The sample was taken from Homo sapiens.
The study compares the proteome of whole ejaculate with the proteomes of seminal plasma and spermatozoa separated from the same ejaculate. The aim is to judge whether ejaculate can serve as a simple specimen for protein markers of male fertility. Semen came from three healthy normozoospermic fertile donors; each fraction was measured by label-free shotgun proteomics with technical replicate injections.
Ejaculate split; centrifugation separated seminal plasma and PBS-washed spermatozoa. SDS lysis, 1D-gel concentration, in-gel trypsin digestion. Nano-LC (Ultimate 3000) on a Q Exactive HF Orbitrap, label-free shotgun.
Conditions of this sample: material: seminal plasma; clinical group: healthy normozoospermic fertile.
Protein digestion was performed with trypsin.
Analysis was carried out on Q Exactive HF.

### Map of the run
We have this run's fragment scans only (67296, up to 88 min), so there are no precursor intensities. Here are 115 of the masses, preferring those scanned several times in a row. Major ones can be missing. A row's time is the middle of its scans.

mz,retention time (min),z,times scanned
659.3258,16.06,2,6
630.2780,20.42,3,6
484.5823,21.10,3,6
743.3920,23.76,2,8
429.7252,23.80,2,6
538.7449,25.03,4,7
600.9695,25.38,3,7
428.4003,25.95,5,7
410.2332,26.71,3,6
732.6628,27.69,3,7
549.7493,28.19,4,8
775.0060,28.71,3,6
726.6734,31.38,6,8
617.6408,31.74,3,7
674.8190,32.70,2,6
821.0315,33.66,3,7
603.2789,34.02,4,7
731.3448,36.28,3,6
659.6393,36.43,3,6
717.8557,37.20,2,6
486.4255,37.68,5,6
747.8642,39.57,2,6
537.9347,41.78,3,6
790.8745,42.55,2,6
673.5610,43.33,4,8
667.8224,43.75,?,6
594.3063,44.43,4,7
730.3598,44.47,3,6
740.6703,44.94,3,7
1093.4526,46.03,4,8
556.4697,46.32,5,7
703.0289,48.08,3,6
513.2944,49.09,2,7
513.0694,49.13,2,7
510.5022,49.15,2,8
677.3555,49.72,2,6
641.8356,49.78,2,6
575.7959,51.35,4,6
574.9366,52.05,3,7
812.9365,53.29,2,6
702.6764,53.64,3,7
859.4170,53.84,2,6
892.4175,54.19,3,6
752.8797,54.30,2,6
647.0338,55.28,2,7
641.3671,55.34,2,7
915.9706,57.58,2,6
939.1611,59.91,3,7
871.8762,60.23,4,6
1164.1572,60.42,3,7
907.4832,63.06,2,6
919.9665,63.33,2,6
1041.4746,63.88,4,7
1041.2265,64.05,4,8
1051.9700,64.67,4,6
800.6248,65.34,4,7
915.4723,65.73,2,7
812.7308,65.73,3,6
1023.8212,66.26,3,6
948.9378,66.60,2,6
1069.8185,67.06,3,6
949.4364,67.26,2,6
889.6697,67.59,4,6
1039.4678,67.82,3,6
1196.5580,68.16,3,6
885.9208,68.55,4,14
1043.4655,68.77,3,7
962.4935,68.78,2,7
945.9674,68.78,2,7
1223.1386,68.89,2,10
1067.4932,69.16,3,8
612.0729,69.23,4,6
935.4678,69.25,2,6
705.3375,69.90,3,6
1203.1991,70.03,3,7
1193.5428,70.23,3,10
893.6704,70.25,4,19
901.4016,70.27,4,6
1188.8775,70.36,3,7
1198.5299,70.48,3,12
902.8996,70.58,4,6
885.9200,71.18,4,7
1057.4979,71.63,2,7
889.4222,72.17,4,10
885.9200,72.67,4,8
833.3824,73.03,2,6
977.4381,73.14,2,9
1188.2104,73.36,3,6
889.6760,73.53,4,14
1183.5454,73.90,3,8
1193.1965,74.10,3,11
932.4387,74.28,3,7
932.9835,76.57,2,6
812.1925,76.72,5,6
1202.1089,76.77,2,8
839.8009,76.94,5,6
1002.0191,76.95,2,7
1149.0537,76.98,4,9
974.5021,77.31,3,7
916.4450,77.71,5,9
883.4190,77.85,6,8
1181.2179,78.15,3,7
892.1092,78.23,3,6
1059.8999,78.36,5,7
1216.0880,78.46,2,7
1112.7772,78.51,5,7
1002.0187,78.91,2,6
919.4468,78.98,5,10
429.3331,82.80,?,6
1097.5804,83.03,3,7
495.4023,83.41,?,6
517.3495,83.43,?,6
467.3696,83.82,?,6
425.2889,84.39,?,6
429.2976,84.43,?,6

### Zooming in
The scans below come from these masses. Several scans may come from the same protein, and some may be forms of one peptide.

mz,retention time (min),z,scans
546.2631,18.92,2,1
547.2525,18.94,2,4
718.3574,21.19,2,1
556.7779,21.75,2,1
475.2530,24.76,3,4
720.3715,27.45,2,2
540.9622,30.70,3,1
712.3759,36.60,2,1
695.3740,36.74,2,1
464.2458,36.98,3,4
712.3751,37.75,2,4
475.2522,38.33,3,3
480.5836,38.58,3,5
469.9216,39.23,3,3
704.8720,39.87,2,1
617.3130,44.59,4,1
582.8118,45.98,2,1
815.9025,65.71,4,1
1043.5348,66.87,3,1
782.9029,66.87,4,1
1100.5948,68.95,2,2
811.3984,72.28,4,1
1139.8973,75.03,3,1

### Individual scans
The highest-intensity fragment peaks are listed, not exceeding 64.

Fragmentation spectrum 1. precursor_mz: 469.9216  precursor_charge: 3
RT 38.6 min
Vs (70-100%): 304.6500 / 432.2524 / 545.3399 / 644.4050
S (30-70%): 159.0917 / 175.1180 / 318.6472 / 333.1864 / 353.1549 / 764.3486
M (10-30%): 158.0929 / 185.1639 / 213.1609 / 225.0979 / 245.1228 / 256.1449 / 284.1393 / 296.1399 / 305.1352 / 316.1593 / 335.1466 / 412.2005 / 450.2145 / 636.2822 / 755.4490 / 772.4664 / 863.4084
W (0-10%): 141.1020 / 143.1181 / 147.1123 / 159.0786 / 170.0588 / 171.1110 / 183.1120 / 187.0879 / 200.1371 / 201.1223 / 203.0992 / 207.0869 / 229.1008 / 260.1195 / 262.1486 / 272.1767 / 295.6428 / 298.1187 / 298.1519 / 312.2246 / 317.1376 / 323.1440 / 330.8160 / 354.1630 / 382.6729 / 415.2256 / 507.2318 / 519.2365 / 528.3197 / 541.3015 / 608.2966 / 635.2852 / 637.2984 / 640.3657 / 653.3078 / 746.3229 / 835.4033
Annotation: 175.12 is y1 +R | 262.15 is y2 +S | 333.19 is y3 +A | 432.25 is y4 +V | 545.34 is y5 +L | 644.41 is y6 +V | 772.47 is y7 +Q | 225.10 is b2 +HS | 353.15 is b3 +Q | 450.21 is b4 +P | 636.28 is b5 +W | 318.65 is b5^2+ | 764.35 is b6 +Q | 382.67 is b6^2+ | 863.41 is b7 +V | 158.09 is y1-NH3 | 245.12 is y2-NH3 | 316.16 is y3-NH3 | 415.23 is y4-NH3 | 528.32 is y5-NH3 | 755.45 is y7-NH3 | 207.09 is b2-H2O | 335.15 is b3-H2O | 746.32 is b6-H2O | 143.12 is internal VA-CO | 171.11 is internal VA | 185.16 is internal VL-CO | 213.16 is internal VL | 256.14 is internal PW-CO | 284.14 is internal PW | 312.22 is internal VLV | 159.09 is Imm-W
Proposed sequence: HSQPWQVLVASR (99%)
Source protein: Prostate-specific antigen (KLK3, P07288)

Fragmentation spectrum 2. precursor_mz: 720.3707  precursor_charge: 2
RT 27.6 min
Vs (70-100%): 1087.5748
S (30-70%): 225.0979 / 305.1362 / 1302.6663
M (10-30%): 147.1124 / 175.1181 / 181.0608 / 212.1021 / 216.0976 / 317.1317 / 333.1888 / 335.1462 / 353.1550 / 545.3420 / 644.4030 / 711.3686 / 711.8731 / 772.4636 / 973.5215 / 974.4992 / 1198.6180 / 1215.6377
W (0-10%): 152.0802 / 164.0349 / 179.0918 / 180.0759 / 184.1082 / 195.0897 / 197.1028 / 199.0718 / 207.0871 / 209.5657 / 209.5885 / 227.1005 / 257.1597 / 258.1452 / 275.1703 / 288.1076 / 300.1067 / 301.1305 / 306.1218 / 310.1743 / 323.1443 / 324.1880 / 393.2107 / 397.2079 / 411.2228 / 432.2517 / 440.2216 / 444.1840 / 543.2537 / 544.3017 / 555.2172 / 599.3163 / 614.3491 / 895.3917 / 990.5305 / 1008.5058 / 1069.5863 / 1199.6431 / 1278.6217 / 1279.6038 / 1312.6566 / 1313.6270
Relative to scan 1, this peptide measures about 31.98 Da heavier. Recurring here: that scan's b2, b3, y1, y3, y4, y5, y6 and y7. Moved by the same mass: that scan's b7 to 895.39.
Annotation: 175.12 is y1 +R | 333.19 is y3 +AS | 432.25 is y4 +V | 545.34 is y5 +L | 644.40 is y6 +V | 772.46 is y7 +Q | 990.53 is y8 +W[+31.9898] | 1087.57 is y9 +P | 544.30 is y9^2+ | 1215.64 is y10 +Q | 1302.67 is y11 +S | 225.10 is b2 +HS | 353.16 is b3 +Q | 895.39 is b7 | 1008.51 is b8 +L | 973.52 is y8-NH3 | 1069.59 is y9-H2O | 1198.62 is y10-NH3 | 599.32 is y10-H2O^2+ | 207.09 is b2-H2O | 335.15 is b3-H2O | 197.10 is a2 | 711.37 is precursor-H2O^2+ | 711.87 is precursor-NH3^2+ | 216.10 is internal SQ | 258.15 is internal VAS | 444.18 is internal QPW[+31.9898] | 543.25 is internal PW[+31.9898]QV
Proposed sequence: HSQPW[+31.9898]QVLVASR (90%)
Source protein: Prostate-specific antigen (KLK3, P07288)

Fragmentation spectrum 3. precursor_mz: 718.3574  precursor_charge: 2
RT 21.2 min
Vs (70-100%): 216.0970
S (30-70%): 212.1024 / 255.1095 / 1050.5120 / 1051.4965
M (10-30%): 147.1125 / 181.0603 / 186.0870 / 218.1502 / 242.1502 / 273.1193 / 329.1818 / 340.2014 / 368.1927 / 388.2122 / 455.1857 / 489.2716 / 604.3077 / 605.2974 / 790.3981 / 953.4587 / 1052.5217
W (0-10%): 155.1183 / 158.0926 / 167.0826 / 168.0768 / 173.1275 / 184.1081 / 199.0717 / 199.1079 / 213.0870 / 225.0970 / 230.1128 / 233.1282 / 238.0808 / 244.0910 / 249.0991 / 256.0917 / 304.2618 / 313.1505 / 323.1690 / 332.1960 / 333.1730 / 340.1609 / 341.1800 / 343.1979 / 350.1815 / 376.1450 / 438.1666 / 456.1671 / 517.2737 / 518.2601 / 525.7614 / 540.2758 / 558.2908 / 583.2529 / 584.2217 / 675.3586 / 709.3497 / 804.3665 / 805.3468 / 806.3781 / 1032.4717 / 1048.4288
Annotation: 147.11 is y1 +K | 388.21 is y4 +GPS | 489.27 is y5 +T | 675.36 is y7 +SV | 790.40 is y8 +D | 953.46 is y9 +Y | 1050.51 is y10 +P | 525.76 is y10^2+ | 186.09 is b2 +QG | 273.12 is b3 +S | 329.18 is y7-H2O^2+ | 168.08 is b2-H2O | 255.11 is b3-H2O | 256.09 is b3-NH3 | 368.19 is b4-H2O | 158.09 is a2 | 709.35 is precursor-H2O^2+
Proposed sequence: QGSIPYDSVTGPSK (99%)
Source protein: Sialate O-acetylesterase (SIAE, Q9HAT2)

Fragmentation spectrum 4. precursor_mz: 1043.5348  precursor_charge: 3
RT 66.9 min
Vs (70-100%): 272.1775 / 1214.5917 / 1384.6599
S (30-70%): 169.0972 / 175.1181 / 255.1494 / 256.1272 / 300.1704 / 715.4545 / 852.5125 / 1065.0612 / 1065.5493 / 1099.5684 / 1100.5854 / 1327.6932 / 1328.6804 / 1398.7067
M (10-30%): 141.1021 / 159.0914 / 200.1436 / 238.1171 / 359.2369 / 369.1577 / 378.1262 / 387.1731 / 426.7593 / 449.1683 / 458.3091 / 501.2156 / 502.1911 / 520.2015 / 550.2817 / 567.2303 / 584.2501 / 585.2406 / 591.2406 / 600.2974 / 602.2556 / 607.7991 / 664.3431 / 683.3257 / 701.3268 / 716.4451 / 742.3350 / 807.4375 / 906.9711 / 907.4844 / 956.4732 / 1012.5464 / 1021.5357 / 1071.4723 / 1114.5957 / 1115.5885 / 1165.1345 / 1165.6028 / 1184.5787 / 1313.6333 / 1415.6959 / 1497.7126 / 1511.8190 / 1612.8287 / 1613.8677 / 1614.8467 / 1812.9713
Annotation: 175.12 is y1 +R | 359.24 is y3 +AL | 458.31 is y4 +V | 715.45 is y7 +GTV | 852.51 is y8 +H | 426.76 is y8^2+ | 1012.55 is y9 +C[+57.0215] | 1099.57 is y10 +S | 550.28 is y10^2+ | 1214.59 is y11 +D | 607.80 is y11^2+ | 1327.69 is y12 +I | 664.34 is y12^2+ | 1398.71 is y13 +A | 1511.82 is y14 +L | 1612.83 is y15 +T | 1812.97 is y17 +SL | 906.97 is y17^2+ | 1021.54 is y19^2+ +TQ | 1065.06 is y20^2+ +S | 1114.60 is y21^2+ +V | 1165.13 is y22^2+ +T | 300.17 is b2 +WL | 272.18 is a2 | 141.10 is internal PA-CO | 169.10 is internal PA | 238.12 is internal PAS-H2O | 256.13 is internal PAS | 387.17 is internal PASM | 501.22 is internal PASMN | 159.09 is Imm-W
Proposed sequence: WLPASMNTVSTQSLTLAIDSC[+57.0215]HGTVVALR (99%)
Source protein: Sialate O-acetylesterase (SIAE, Q9HAT2)

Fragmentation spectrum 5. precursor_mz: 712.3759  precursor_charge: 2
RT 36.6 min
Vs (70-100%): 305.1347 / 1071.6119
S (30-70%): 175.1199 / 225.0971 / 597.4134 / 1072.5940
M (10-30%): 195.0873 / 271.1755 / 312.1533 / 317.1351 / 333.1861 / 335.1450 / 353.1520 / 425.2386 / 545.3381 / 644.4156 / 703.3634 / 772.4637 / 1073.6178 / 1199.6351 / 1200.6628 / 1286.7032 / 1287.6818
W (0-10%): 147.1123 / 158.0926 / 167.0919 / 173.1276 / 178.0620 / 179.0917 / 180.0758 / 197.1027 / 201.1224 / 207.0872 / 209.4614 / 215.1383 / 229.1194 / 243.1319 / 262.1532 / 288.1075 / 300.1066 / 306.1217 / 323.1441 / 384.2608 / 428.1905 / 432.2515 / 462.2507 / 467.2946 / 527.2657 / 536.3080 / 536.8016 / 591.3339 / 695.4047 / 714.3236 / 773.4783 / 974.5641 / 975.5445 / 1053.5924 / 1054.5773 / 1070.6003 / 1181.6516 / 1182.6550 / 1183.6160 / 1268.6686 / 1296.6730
Against scan 1, the neutral mass is about 15.99 Da heavier. Shared peaks include that scan's b3, y1, y2, y3, y4, y5, y6 and y7.
Annotation: 175.12 is y1 +R | 262.15 is y2 +S | 333.19 is y3 +A | 432.25 is y4 +V | 545.34 is y5 +L | 644.42 is y6 +V | 772.46 is y7 +Q | 1071.61 is y9 +PW[+15.9949] | 536.31 is y9^2+ | 1199.64 is y10 +Q | 1286.70 is y11 +S | 225.10 is b2 +HS | 353.15 is b3 +Q | 158.09 is y1-NH3 | 1053.59 is y9-H2O | 1054.58 is y9-NH3 | 1181.65 is y10-H2O | 591.33 is y10-H2O^2+ | 1268.67 is y11-H2O | 207.09 is b2-H2O | 335.15 is b3-H2O | 197.10 is a2 | 703.36 is precursor-H2O^2+ | 428.19 is internal QPW[+15.9949]
Proposed sequence: HSQPW[+15.9949]QVLVASR (70%); else HSQP[+15.9949]WQVLVASR (5%); else another sequence or form (25%)
The peaks do not settle the modification site.
Source protein: Prostate-specific antigen (KLK3, P07288), if the peptide is right

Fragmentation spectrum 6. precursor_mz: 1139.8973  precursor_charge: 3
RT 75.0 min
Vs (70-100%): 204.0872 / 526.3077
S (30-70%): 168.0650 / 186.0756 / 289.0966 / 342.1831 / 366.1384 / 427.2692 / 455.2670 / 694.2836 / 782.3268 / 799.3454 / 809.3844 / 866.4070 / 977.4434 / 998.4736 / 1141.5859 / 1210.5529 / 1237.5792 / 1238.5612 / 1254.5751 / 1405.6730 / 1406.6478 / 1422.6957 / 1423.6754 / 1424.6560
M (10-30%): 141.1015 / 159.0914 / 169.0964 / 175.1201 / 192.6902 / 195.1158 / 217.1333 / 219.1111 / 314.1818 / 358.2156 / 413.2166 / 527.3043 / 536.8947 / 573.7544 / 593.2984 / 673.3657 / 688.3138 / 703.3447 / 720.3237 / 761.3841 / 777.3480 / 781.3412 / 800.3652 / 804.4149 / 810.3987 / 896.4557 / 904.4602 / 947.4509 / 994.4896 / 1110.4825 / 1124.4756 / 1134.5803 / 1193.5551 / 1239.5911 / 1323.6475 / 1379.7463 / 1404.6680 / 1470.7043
Annotation: 809.38 is y8 | 866.41 is y9 +G | 994.49 is y10 +Q | 1210.55 is y12 +TD | 1323.65 is y13 +I | 1470.70 is y14 +F | 289.10 is b2 +QC[+57.0215] | 799.35 is b6 | 1254.58 is b11 | 1422.70 is b13 +PA | 977.44 is y10-NH3 | 781.34 is b6-H2O | 782.33 is b6-NH3 | 1124.48 is b10-NH3 | 1237.58 is b11-NH3 | 1404.67 is b13-H2O | 1405.67 is b13-NH3 | 703.34 is b13-NH3^2+ | 342.18 is internal PPF | 358.22 is internal PFI | 413.22 is internal APPF | 455.27 is internal PPFI | 526.31 is internal PPFIA
Proposed sequence: QC[+57.0215]PLYHPSSALPAPPFIAFITDQGPGHQSNVA (90%)
Source protein: Sialate O-acetylesterase (SIAE, Q9HAT2)

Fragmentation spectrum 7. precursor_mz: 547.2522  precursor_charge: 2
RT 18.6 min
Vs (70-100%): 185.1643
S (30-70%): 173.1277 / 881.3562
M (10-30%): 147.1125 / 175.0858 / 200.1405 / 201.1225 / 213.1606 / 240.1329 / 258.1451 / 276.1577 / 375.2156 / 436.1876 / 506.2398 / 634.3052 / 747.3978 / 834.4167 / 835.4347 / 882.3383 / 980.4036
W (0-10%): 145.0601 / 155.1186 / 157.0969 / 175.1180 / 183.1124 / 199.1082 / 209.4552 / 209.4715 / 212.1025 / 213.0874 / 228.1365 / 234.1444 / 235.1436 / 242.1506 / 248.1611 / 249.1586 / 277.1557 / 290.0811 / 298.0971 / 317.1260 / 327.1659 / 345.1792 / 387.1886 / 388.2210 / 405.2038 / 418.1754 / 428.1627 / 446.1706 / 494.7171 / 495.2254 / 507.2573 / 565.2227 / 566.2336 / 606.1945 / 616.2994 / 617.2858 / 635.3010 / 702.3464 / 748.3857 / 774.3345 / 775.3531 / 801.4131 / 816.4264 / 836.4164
Annotation: 147.11 is y1 +K | 276.16 is y2 +E | 436.19 is y3 +C[+57.0215] | 565.22 is y4 +E | 881.36 is y7 +GGW[+15.9949] | 980.40 is y8 +V | 213.16 is b2 +IV | 258.15 is y2-H2O | 418.18 is y3-H2O | 185.16 is a2 | 317.13 is internal GGW[+15.9949] | 446.17 is internal GGW[+15.9949]E
Proposed sequence: IVGGW[+15.9949]EC[+57.0215]EK (70%); else another sequence or form (30%)
Source protein: Prostate-specific antigen (KLK3, P07288) (or a close relative), if the peptide is right

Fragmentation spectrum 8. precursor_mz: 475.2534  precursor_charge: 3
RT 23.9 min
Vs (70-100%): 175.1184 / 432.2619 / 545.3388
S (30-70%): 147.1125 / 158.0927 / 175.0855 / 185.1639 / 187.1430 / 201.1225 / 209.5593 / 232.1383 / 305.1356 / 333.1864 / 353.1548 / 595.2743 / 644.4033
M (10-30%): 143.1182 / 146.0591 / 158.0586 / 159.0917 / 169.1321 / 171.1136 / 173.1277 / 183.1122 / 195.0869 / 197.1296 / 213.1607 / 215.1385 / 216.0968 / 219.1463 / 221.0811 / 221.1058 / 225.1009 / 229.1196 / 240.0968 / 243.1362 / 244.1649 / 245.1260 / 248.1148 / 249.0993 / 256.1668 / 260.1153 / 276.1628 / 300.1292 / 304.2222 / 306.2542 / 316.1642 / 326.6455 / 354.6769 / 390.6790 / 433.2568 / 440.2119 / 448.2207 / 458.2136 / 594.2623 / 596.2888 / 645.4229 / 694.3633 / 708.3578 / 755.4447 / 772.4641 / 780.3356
Against scan 1, this peptide measures about 16.00 Da heavier. The peaks in common include scan 1's b2, b3, y1, y3, y4, y5, y6 and y7. Moved by the same mass, divided by the ion's charge: that scan's b5^2+ to 326.65, b6 to 780.34, b6^2+ to 390.68.
Annotation: 175.12 is y1 +R | 333.19 is y3 +AS | 432.26 is y4 +V | 545.34 is y5 +L | 644.40 is y6 +V | 772.46 is y7 +Q | 225.10 is b2 +HS | 353.15 is b3 +Q | 326.65 is b5^2+ +PW[+15.9949] | 780.34 is b6 +Q | 390.68 is b6^2+ | 440.21 is b7^2+ +V | 158.09 is y1-NH3 | 245.13 is y2-NH3 | 316.16 is y3-NH3 | 755.44 is y7-NH3 | 159.09 is Imm-W
Proposed sequence: HSQPW[+15.9949]QVLVASR (70%); else HSQP[+15.9949]WQVLVASR (5%); else another sequence or form (25%)
The peaks do not settle the modification site.
Source protein: Prostate-specific antigen (KLK3, P07288), if the peptide is right

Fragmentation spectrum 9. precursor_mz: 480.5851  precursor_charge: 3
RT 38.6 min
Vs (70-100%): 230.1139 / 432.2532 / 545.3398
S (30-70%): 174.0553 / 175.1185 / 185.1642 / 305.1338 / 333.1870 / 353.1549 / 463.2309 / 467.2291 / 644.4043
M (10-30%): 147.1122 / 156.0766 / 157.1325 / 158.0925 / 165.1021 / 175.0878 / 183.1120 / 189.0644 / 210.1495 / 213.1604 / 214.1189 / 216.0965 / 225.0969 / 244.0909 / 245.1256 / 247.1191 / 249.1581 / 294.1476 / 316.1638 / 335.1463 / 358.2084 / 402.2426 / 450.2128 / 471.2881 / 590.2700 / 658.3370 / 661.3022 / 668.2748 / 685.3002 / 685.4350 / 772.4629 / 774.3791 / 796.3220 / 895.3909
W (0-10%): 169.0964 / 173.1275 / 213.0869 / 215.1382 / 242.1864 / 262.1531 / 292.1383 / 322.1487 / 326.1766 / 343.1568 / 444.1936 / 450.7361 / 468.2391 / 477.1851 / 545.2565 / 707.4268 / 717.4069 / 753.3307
Same neutral mass as scan 2, in a different charge state, but 11 min later. Shared peaks include scan 2's b3, b7, y1, y3, y4, y5, y6 and y7.
Annotation: 175.12 is y1 +R | 262.15 is y2 +S | 333.19 is y3 +A | 432.25 is y4 +V | 545.34 is y5 +L | 644.40 is y6 +V | 772.46 is y7 +Q | 225.10 is b2 +HS | 353.15 is b3 +Q | 450.21 is b4 +P | 668.27 is b5 +W[+31.9898] | 796.32 is b6 +Q | 895.39 is b7 +V | 158.09 is y1-NH3 | 245.13 is y2-NH3 | 316.16 is y3-NH3 | 335.15 is b3-H2O | 185.16 is internal VL-CO | 213.16 is internal VL | 216.10 is internal SQ
Proposed sequence: HSQPW[+31.9898]QVLVASR (90%)
Source protein: Prostate-specific antigen (KLK3, P07288)

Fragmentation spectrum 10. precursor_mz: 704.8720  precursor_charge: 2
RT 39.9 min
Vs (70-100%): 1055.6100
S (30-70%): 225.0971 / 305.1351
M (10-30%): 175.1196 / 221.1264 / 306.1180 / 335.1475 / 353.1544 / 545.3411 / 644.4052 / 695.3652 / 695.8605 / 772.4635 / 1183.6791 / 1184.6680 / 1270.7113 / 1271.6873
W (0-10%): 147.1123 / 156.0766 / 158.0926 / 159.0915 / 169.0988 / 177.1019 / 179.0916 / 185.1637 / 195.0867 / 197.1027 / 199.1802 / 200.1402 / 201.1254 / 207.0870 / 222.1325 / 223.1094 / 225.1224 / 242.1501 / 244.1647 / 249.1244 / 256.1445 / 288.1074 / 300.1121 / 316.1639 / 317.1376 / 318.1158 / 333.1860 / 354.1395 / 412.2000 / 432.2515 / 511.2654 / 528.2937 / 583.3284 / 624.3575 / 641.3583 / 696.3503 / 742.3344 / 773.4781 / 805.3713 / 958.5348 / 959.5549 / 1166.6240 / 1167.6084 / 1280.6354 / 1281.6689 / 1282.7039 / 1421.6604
Against scan 1, this peptide measures about 0.99 Da heavier. The peaks in common include that scan's b2, y1, y3, y4, y5, y6 and y7. Shifted by that mass: scan 1's b3 to 354.14.
Annotation: 175.12 is y1 +R | 333.19 is y3 +AS | 432.25 is y4 +V | 545.34 is y5 +L | 644.41 is y6 +V | 772.46 is y7 +Q | 958.53 is y8 +W | 1055.61 is y9 +P | 528.29 is y9^2+ | 1271.69 is y11 +SQ[+0.9840] | 225.10 is b2 +HS | 354.14 is b3 +Q[+0.9840] | 158.09 is y1-NH3 | 316.16 is y3-NH3 | 1166.62 is y10-H2O | 1167.61 is y10-NH3 | 207.09 is b2-H2O | 197.10 is a2 | 695.86 is precursor-H2O^2+ | 696.35 is precursor-NH3^2+ | 511.27 is internal PWQV | 159.09 is Imm-W
Proposed sequence: HSQ[+0.9840]PWQVLVASR (60%); else HSQPWQVLVASR via the M+1 peak (40%)
The extra dalton could be deamidation or an isotope peak.
Source protein: Prostate-specific antigen (KLK3, P07288)

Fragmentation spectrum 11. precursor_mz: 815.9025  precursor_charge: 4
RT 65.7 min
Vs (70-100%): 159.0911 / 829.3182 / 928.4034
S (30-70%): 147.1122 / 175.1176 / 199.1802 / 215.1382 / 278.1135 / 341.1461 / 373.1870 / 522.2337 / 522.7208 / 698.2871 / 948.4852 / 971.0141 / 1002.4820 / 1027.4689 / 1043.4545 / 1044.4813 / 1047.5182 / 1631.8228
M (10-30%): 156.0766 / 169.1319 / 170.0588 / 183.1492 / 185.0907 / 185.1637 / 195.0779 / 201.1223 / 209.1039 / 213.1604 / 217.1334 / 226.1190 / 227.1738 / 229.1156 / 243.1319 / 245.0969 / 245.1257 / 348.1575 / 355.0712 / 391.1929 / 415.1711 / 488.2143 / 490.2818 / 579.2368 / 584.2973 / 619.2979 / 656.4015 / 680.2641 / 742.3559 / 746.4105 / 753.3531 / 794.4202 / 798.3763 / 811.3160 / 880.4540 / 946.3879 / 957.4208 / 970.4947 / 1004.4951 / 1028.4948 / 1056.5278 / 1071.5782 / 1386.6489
Annotation: 147.11 is y1 +K | 490.28 is y4 +TLE | 746.41 is y6 +QQ | 948.49 is y8 +MA | 1631.82 is y15 | 880.45 is y16^2+ +K | 1002.48 is y18^2+ +PM[+15.9949] | 209.10 is b2 +AH | 698.29 is b6 | 829.32 is b7 +M | 415.17 is b7^2+ | 928.40 is b8 +V | 1027.47 is b9 +V | 811.32 is b7-H2O | 619.30 is b11-H2O^2+ | 159.09 is Imm-W
Proposed sequence: AHSDTWMVVLDPM[+15.9949]KPGGPFEVMAQQTLEK via the M+2 peak (85%); else another sequence or form (15%)
Source protein: Sialate O-acetylesterase (SIAE, Q9HAT2)

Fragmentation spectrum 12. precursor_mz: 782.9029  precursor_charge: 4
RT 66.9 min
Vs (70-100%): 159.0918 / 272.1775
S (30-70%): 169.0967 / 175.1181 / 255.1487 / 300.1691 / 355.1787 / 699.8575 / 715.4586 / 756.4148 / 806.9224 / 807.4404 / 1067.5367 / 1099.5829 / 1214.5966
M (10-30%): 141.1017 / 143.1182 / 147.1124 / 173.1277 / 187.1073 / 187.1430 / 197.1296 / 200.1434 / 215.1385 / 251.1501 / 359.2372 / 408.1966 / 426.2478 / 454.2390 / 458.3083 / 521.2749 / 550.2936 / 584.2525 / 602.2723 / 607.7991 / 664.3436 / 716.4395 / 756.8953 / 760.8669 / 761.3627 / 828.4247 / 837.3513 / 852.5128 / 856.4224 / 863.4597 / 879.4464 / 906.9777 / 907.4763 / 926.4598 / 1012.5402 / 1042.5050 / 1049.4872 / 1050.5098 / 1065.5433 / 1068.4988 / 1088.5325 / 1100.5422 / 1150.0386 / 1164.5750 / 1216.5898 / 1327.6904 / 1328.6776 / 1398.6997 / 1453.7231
Same neutral mass as scan 4, in a different charge state and at about the same time. Shared peaks include that scan's y10, y10^2+, y11, y11^2+, y12, y12^2+, y13 and y17^2+.
Annotation: 175.12 is y1 +R | 359.24 is y3 +AL | 458.31 is y4 +V | 715.46 is y7 +GTV | 852.51 is y8 +H | 1012.54 is y9 +C[+57.0215] | 1099.58 is y10 +S | 550.29 is y10^2+ | 1214.60 is y11 +D | 607.80 is y11^2+ | 1327.69 is y12 +I | 664.34 is y12^2+ | 1398.70 is y13 +A | 699.86 is y13^2+ | 756.41 is y14^2+ +L | 806.92 is y15^2+ +T | 863.46 is y16^2+ +L | 906.98 is y17^2+ +S | 300.17 is b2 +WL | 272.18 is a2 | 141.10 is internal PA-CO | 169.10 is internal PA | 187.11 is internal VS | 187.14 is internal LT-CO | 197.13 is internal LT-H2O | 215.14 is internal LT | 159.09 is Imm-W | 907.48 is y17^2+ isotope
Proposed sequence: WLPASMNTVSTQSLTLAIDSC[+57.0215]HGTVVALR (99%)
Source protein: Sialate O-acetylesterase (SIAE, Q9HAT2)

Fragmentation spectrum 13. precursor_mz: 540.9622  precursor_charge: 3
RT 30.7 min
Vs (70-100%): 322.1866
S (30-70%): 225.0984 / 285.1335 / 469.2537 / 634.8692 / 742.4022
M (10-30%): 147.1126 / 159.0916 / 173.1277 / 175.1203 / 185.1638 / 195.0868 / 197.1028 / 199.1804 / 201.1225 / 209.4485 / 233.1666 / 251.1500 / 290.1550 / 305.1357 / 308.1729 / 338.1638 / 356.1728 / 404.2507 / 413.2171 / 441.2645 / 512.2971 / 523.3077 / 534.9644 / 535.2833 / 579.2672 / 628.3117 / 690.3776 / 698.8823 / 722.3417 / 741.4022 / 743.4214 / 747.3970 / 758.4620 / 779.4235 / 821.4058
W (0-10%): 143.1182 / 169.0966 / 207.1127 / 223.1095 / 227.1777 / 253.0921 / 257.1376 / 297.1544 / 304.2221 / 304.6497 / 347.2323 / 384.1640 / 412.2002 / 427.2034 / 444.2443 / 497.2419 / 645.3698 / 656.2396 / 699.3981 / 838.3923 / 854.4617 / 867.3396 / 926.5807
Compared with scan 1, the neutral mass is about 213.12 Da heavier. Recurring here: that scan's b2 and y1. Moved by the same mass: scan 1's y4 to 645.37 (y6 here), y5 to 758.46 (y7 here).
Annotation: 175.12 is y1 +R | 645.37 is y6 | 758.46 is y7 +L | 634.87 is y11^2+ | 698.88 is y12^2+ +Q | 742.40 is y13^2+ +S | 225.10 is b2 +HS | 690.38 is y12-NH3^2+ | 197.10 is a2 | 534.96 is precursor-H2O^3+ | 535.28 is precursor-NH3^3+ | 412.20 is internal QPW | 159.09 is Imm-W
Proposed sequence: HSQPWQVLVASRGR (90%)
Source protein: Prostate-specific antigen (KLK3, P07288)

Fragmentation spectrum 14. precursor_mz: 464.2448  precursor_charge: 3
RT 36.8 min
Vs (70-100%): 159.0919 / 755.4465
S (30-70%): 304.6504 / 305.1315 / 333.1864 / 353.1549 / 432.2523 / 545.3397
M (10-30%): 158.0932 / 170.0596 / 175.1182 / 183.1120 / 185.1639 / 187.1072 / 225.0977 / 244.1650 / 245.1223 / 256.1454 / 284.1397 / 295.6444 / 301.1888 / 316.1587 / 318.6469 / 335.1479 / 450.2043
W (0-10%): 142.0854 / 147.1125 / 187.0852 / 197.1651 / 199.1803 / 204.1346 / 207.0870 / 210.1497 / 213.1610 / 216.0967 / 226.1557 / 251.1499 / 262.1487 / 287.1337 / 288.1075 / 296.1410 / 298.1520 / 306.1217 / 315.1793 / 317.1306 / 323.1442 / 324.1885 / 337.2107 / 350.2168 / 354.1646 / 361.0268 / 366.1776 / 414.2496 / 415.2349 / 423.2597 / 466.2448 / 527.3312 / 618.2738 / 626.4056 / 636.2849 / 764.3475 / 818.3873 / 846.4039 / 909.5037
Against scan 1, the neutral mass is about 17.03 Da lighter. Recurring here: scan 1's b4, b5, b5^2+, y1, y2, y3, y4 and y5. Shifted by that mass: that scan's y7 to 755.45.
Annotation: 175.12 is y1 +R | 262.15 is y2 +S | 333.19 is y3 +A | 432.25 is y4 +V | 545.34 is y5 +L | 755.45 is y7 +Q[-17.0265]V | 225.10 is b2 +HS | 353.15 is b3 +Q | 450.20 is b4 +P | 636.28 is b5 +W | 318.65 is b5^2+ | 158.09 is y1-NH3 | 245.12 is y2-NH3 | 315.18 is y3-H2O | 316.16 is y3-NH3 | 414.25 is y4-H2O | 415.23 is y4-NH3 | 527.33 is y5-H2O | 626.41 is y6-H2O | 207.09 is b2-H2O | 335.15 is b3-H2O | 618.27 is b5-H2O | 185.16 is internal VL-CO | 213.16 is internal VL | 216.10 is internal SQ | 256.15 is internal PW-CO | 284.14 is internal PW | 324.19 is internal Q[-17.0265]VL | 423.26 is internal Q[-17.0265]VLV | 159.09 is Imm-W
Proposed sequence: HSQPWQ[-17.0265]VLVASR (65%); else another sequence or form (35%)
Source protein: Prostate-specific antigen (KLK3, P07288), if the peptide is right

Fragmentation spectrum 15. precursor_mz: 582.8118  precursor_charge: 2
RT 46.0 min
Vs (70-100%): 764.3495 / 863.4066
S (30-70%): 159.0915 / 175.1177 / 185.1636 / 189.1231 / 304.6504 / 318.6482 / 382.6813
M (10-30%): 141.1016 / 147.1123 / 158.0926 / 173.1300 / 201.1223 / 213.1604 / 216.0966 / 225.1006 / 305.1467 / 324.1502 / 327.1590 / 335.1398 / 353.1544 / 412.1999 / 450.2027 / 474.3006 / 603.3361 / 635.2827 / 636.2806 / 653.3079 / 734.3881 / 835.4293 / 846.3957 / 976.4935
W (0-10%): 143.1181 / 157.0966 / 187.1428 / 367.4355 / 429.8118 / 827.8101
Compared with scan 1, the neutral mass is about 243.13 Da lighter. Recurring here: scan 1's b2, b3, b4, b5, b5^2+, b6, b6^2+ and b7. Shifted by that mass: scan 1's y4 to 189.12 (y2 here).
Annotation: 189.12 is y2 +VA | 225.10 is b2 +HS | 353.15 is b3 +Q | 450.20 is b4 +P | 636.28 is b5 +W | 318.65 is b5^2+ | 764.35 is b6 +Q | 382.68 is b6^2+ | 863.41 is b7 +V | 976.49 is b8 +L | 335.14 is b3-H2O | 846.40 is b7-NH3 | 185.16 is internal VL-CO | 213.16 is internal VL | 216.10 is internal SQ | 159.09 is Imm-W
Proposed sequence: HSQPWQVLVA (99%)
Source protein: Prostate-specific antigen (KLK3, P07288)

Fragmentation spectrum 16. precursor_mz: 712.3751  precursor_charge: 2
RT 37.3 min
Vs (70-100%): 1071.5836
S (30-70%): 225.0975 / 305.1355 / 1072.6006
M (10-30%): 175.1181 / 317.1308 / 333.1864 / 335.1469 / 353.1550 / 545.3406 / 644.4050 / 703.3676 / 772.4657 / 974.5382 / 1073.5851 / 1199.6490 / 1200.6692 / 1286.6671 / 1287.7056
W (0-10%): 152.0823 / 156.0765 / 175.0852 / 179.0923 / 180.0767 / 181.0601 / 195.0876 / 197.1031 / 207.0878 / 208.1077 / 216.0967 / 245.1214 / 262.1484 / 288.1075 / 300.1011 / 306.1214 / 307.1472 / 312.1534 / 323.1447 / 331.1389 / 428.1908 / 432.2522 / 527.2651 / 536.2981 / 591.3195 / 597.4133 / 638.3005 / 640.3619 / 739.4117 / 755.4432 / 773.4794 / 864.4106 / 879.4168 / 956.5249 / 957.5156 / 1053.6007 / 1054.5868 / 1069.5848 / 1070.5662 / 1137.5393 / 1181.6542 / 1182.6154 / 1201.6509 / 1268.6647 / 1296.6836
Against scan 1, this peptide measures about 15.99 Da heavier. Recurring here: that scan's b3, y1, y2, y3, y4, y5, y6 and y7. Moved by the same mass: that scan's b7 to 879.42.
Annotation: 175.12 is y1 +R | 262.15 is y2 +S | 333.19 is y3 +A | 432.25 is y4 +V | 545.34 is y5 +L | 644.41 is y6 +V | 772.47 is y7 +Q | 974.54 is y8 +W[+15.9949] | 1071.58 is y9 +P | 536.30 is y9^2+ | 1199.65 is y10 +Q | 1286.67 is y11 +S | 225.10 is b2 +HS | 353.16 is b3 +Q | 879.42 is b7 | 245.12 is y2-NH3 | 755.44 is y7-NH3 | 956.52 is y8-H2O | 957.52 is y8-NH3 | 1182.62 is y10-NH3 | 591.32 is y10-H2O^2+ | 1268.66 is y11-H2O | 207.09 is b2-H2O | 335.15 is b3-H2O | 197.10 is a2 | 703.37 is precursor-H2O^2+ | 216.10 is internal SQ | 331.14 is internal W[+15.9949]Q | 428.19 is internal QPW[+15.9949] | 739.41 is internal PW[+15.9949]QVLV
Proposed sequence: HSQPW[+15.9949]QVLVASR (75%); else another sequence or form (25%)
Source protein: Prostate-specific antigen (KLK3, P07288), if the peptide is right

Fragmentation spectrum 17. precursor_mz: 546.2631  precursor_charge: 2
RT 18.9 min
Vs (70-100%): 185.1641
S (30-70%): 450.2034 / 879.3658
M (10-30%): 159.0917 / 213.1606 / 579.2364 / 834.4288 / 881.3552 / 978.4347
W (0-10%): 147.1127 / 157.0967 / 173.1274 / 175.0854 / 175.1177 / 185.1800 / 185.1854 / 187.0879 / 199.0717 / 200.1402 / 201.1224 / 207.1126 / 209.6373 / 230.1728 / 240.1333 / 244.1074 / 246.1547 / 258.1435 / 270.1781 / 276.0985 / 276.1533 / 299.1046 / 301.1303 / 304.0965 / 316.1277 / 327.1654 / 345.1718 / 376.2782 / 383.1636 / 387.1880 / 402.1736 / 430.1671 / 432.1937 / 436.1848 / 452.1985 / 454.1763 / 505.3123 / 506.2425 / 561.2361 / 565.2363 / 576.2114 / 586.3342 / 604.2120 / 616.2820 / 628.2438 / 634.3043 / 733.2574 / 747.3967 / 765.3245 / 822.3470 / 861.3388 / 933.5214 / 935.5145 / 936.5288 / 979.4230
Annotation: 147.11 is y1 +K | 276.15 is y2 +E | 450.20 is y3 +C[+71.0371] | 579.24 is y4 +E | 765.32 is y5 +W | 383.16 is y5^2+ | 822.35 is y6 +G | 879.37 is y7 +G | 978.43 is y8 +V | 213.16 is b2 +IV | 270.18 is b3 +G | 258.14 is y2-H2O | 432.19 is y3-H2O | 561.24 is y4-H2O | 861.34 is y7-H2O | 185.16 is a2 | 157.10 is internal VG | 244.11 is internal GW | 276.10 is internal EC[+71.0371]-CO | 301.13 is internal GGW | 304.10 is internal EC[+71.0371] | 316.13 is internal WE | 159.09 is Imm-W
Proposed sequence: IVGGWEC[+71.0371]EK (90%)
Source protein: Prostate-specific antigen (KLK3, P07288) (or a close relative)

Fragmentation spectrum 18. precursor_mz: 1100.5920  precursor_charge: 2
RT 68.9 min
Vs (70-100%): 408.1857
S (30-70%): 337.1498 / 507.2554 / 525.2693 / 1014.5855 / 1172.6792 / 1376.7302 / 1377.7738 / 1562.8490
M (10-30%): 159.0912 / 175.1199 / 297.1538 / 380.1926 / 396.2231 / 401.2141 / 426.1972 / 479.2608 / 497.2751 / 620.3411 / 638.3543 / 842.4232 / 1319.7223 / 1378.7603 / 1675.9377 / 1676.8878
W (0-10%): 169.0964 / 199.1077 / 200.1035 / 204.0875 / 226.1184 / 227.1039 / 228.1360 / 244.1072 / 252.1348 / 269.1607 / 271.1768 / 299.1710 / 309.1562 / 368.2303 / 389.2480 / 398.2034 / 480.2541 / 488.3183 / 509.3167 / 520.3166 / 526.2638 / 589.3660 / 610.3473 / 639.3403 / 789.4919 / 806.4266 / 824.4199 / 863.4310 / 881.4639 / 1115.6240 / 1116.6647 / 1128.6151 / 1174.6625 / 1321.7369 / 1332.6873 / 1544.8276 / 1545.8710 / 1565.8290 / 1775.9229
Annotation: 175.12 is y1 +R | 389.25 is y3 +TL | 488.32 is y4 +V | 589.37 is y5 +T | 789.49 is y7 +TV | 1014.59 is y10 +PGA | 1115.62 is y11 +T | 1172.68 is y12 +G | 1319.72 is y13 +F | 1376.73 is y14 +G | 1562.85 is y15 +W | 1675.94 is y16 +I | 227.10 is b2 +EP | 426.20 is b5 +AGA | 525.27 is b6 +V | 638.35 is b7 +I | 824.42 is b8 +W | 881.46 is b9 +G | 271.18 is y2-NH3 | 1544.83 is y15-H2O | 337.15 is b4-H2O | 408.19 is b5-H2O | 507.26 is b6-H2O | 620.34 is b7-H2O | 806.43 is b8-H2O | 863.43 is b9-H2O | 199.11 is a2 | 398.20 is a5 | 497.28 is a6 | 169.10 is internal PA | 200.10 is internal AGA | 226.12 is internal PAG | 228.14 is internal GAV | 244.11 is internal WG | 297.15 is internal PAGA | 299.17 is internal AGAV | 396.22 is internal PAGAV | 159.09 is Imm-W
Proposed sequence: EPAGAVIWGFGTPGATVTVTLR (99%)
Source protein: Sialate O-acetylesterase (SIAE, Q9HAT2)

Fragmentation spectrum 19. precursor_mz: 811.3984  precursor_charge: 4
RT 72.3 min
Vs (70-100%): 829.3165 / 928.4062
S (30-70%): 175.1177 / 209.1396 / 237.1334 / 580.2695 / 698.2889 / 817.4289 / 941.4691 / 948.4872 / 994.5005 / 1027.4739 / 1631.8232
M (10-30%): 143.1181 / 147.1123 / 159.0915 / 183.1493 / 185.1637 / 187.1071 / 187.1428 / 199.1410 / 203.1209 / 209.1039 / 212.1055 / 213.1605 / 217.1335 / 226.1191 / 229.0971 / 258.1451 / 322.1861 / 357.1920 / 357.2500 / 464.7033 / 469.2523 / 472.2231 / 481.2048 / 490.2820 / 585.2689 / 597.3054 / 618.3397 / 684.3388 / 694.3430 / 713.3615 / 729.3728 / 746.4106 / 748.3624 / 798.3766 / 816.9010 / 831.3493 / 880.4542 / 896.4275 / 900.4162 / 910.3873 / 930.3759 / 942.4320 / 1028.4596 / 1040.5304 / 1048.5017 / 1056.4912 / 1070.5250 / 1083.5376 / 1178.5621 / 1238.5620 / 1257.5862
Annotation: 147.11 is y1 +K | 490.28 is y4 +TLE | 618.34 is y5 +Q | 746.41 is y6 +Q | 817.43 is y7 +A | 948.49 is y8 +M | 1631.82 is y15 | 880.45 is y16^2+ +K | 994.50 is y18^2+ +PM | 209.10 is b2 +AH | 698.29 is b6 | 829.32 is b7 +M | 928.41 is b8 +V | 464.70 is b8^2+ | 1027.47 is b9 +V | 258.15 is y2-H2O | 237.13 is y4-NH3^2+ | 729.37 is y6-NH3 | 910.39 is b8-H2O | 185.16 is internal VL-CO | 213.16 is internal VL | 472.22 is internal DPMK | 585.27 is internal PGGPFE | 159.09 is Imm-W
Proposed sequence: AHSDTWMVVLDPMKPGGPFEVMAQQTLEK (99%)
Source protein: Sialate O-acetylesterase (SIAE, Q9HAT2)

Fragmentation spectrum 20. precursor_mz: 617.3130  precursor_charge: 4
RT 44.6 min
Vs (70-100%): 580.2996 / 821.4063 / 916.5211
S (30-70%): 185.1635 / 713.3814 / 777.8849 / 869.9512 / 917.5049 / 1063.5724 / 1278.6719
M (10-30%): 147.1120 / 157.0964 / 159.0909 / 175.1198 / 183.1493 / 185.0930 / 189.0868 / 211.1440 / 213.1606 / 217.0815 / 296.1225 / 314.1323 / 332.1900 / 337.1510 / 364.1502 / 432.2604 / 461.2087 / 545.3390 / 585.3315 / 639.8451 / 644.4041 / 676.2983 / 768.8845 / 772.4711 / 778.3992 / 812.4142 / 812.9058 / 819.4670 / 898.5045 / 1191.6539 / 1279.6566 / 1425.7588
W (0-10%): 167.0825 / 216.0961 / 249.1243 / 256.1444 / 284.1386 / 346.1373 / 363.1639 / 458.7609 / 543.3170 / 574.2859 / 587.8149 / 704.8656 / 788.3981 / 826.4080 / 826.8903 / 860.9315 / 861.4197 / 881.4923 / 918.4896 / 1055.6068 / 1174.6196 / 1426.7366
Relative to scan 1, this peptide measures about 1058.48 Da heavier. Shared peaks include that scan's y1, y4, y5, y6 and y7.
Annotation: 175.12 is y1 +R | 432.26 is y4 +VAS | 545.34 is y5 +L | 644.40 is y6 +V | 772.47 is y7 +Q | 1055.61 is y9 +PW | 213.16 is b2 +IV | 185.16 is a2 | 159.09 is Imm-W
Proposed sequence: IVGGWEC[+57.0215]EKHSQPWQVLVASR (90%)
Source protein: Prostate-specific antigen (KLK3, P07288)

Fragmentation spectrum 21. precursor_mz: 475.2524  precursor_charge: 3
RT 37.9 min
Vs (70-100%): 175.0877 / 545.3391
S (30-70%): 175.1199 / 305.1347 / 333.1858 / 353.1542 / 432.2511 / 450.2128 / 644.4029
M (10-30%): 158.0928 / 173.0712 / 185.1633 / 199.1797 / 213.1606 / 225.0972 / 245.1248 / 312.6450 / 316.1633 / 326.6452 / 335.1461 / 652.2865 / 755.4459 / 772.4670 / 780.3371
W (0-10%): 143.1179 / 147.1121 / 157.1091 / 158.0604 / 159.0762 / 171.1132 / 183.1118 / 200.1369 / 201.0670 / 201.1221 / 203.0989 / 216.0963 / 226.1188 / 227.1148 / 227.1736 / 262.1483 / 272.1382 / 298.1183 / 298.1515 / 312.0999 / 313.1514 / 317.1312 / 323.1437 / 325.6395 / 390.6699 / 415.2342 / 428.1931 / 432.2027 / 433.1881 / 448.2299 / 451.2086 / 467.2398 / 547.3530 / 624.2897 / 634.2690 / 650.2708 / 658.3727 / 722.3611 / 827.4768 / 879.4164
Relative to scan 1, the neutral mass is about 15.99 Da heavier. Recurring here: scan 1's b4, y1, y2, y3, y4, y5, y6 and y7. Shifted by that mass, divided by the ion's charge: scan 1's b5 to 652.29, b5^2+ to 326.65, b6 to 780.34, b6^2+ to 390.67, b7 to 879.42.
Annotation: 175.12 is y1 +R | 262.15 is y2 +S | 333.19 is y3 +A | 432.25 is y4 +V | 545.34 is y5 +L | 644.40 is y6 +V | 772.47 is y7 +Q | 225.10 is b2 +HS | 353.15 is b3 +Q | 450.21 is b4 +P | 652.29 is b5 +W[+15.9949] | 326.65 is b5^2+ | 780.34 is b6 +Q | 390.67 is b6^2+ | 879.42 is b7 +V | 157.11 is y1-H2O | 158.09 is y1-NH3 | 245.12 is y2-NH3 | 316.16 is y3-NH3 | 415.23 is y4-NH3 | 755.45 is y7-NH3 | 335.15 is b3-H2O | 432.20 is b4-H2O | 433.19 is b4-NH3 | 634.27 is b5-H2O | 624.29 is a5 | 143.12 is internal VA-CO | 159.08 is internal AS | 171.11 is internal VA | 185.16 is internal VL-CO | 213.16 is internal VL | 216.10 is internal SQ | 226.12 is internal QP | 313.15 is internal SQP | 428.19 is internal QPW[+15.9949]
Proposed sequence: HSQPW[+15.9949]QVLVASR (75%); else another sequence or form (25%)
Source protein: Prostate-specific antigen (KLK3, P07288), if the peptide is right

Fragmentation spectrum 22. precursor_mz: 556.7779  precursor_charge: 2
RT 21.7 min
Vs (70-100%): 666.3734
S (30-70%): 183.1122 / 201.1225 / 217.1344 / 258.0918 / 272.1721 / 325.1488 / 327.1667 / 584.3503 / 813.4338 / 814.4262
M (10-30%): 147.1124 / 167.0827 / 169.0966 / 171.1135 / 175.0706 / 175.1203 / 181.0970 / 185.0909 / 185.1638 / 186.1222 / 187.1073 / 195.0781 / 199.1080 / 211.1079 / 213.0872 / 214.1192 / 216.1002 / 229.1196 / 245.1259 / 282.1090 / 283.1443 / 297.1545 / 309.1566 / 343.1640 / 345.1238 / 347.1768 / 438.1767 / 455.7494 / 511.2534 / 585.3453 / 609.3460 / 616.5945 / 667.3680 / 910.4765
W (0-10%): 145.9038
Annotation: 175.12 is y1 +R | 272.17 is y2 +P | 609.35 is y5 +SIH | 666.37 is y6 +G | 813.43 is y7 +F | 910.48 is y8 +P | 455.75 is y8^2+ | 282.11 is b3-H2O | 175.07 is a2
Proposed sequence: DSPFGSIHPR (99%)
Source protein: Sialate O-acetylesterase (SIAE, Q9HAT2)

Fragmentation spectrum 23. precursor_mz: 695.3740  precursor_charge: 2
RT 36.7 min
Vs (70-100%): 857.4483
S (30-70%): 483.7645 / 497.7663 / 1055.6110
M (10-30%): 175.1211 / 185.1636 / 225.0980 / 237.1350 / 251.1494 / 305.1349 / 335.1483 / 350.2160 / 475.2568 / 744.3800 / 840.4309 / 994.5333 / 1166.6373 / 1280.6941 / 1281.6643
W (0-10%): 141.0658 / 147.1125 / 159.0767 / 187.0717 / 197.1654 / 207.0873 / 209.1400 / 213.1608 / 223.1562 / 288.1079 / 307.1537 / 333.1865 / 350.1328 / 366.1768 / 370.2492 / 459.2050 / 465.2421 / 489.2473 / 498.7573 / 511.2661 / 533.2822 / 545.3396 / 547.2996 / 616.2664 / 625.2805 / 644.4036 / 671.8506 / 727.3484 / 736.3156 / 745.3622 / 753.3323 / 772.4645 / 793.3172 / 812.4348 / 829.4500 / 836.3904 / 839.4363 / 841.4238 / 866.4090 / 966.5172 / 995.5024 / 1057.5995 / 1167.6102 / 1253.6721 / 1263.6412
Against scan 1, this peptide measures about 18.01 Da lighter. Recurring here: that scan's y1, y3, y5, y6 and y7. Moved by the same mass: scan 1's b2 to 207.09, b3 to 335.15.
Annotation: 175.12 is y1 +R | 333.19 is y3 +AS | 545.34 is y5 +LV | 644.40 is y6 +V | 772.46 is y7 +Q | 1055.61 is y9 +PW | 207.09 is b2 +HS[-18.0106] | 335.15 is b3 +Q | 1166.64 is y10-NH3 | 307.15 is a3
Proposed sequence: HS[-18.0106]QPWQVLVASR (70%); else another sequence or form (30%)
Source protein: Prostate-specific antigen (KLK3, P07288), if the peptide is right

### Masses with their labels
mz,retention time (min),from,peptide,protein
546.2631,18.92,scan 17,IVGGWEC[+71.0371]EK,KLK3 (or a close relative)
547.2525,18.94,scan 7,IVGGW[+15.9949]EC[+57.0215]EK (uncertain),"KLK3 (or a close relative), if the peptide is right"
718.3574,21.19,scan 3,QGSIPYDSVTGPSK,SIAE
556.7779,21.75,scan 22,DSPFGSIHPR,SIAE
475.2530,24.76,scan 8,HSQPW[+15.9949]QVLVASR (uncertain),"KLK3, if the peptide is right"
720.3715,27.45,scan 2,HSQPW[+31.9898]QVLVASR,KLK3
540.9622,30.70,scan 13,HSQPWQVLVASRGR,KLK3
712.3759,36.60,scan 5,HSQPW[+15.9949]QVLVASR (uncertain),"KLK3, if the peptide is right"
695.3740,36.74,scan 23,HS[-18.0106]QPWQVLVASR (uncertain),"KLK3, if the peptide is right"
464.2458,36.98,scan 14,HSQPWQ[-17.0265]VLVASR (uncertain),"KLK3, if the peptide is right"
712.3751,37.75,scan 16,HSQPW[+15.9949]QVLVASR (uncertain),"KLK3, if the peptide is right"
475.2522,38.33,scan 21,HSQPW[+15.9949]QVLVASR (uncertain),"KLK3, if the peptide is right"
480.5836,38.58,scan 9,HSQPW[+31.9898]QVLVASR,KLK3
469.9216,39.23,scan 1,HSQPWQVLVASR,KLK3
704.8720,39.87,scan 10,HSQ[+0.9840]PWQVLVASR (uncertain),KLK3
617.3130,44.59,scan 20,IVGGWEC[+57.0215]EKHSQPWQVLVASR,KLK3
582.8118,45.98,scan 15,HSQPWQVLVA,KLK3
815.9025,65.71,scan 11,AHSDTWMVVLDPM[+15.9949]KPGGPFEVMAQQTLEK via the M+2 peak,SIAE
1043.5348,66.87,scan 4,WLPASMNTVSTQSLTLAIDSC[+57.0215]HGTVVALR,SIAE
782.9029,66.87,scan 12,WLPASMNTVSTQSLTLAIDSC[+57.0215]HGTVVALR,SIAE
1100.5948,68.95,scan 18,EPAGAVIWGFGTPGATVTVTLR,SIAE
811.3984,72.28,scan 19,AHSDTWMVVLDPMKPGGPFEVMAQQTLEK,SIAE
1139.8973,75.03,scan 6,QC[+57.0215]PLYHPSSALPAPPFIAFITDQGPGHQSNVA,SIAE

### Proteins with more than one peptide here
- Scans 1, 2, 9, 10, 13, 15, 17 and 20: 5 peptides of Prostate-specific antigen (KLK3, P07288). These scans cover residues 25-47 of its 261 residues. 1 of the peptides could also come from a close relative. Scans 5, 7, 8, 14, 16, 21 and 23 may belong here too.
- Scans 3, 4, 6, 11, 12, 18, 19 and 22: 6 peptides of Sialate O-acetylesterase (SIAE, Q9HAT2). These scans cover residues 41-62, 77-105, 240-253, 370-379, 451-479 and 491-522 of its 523 residues.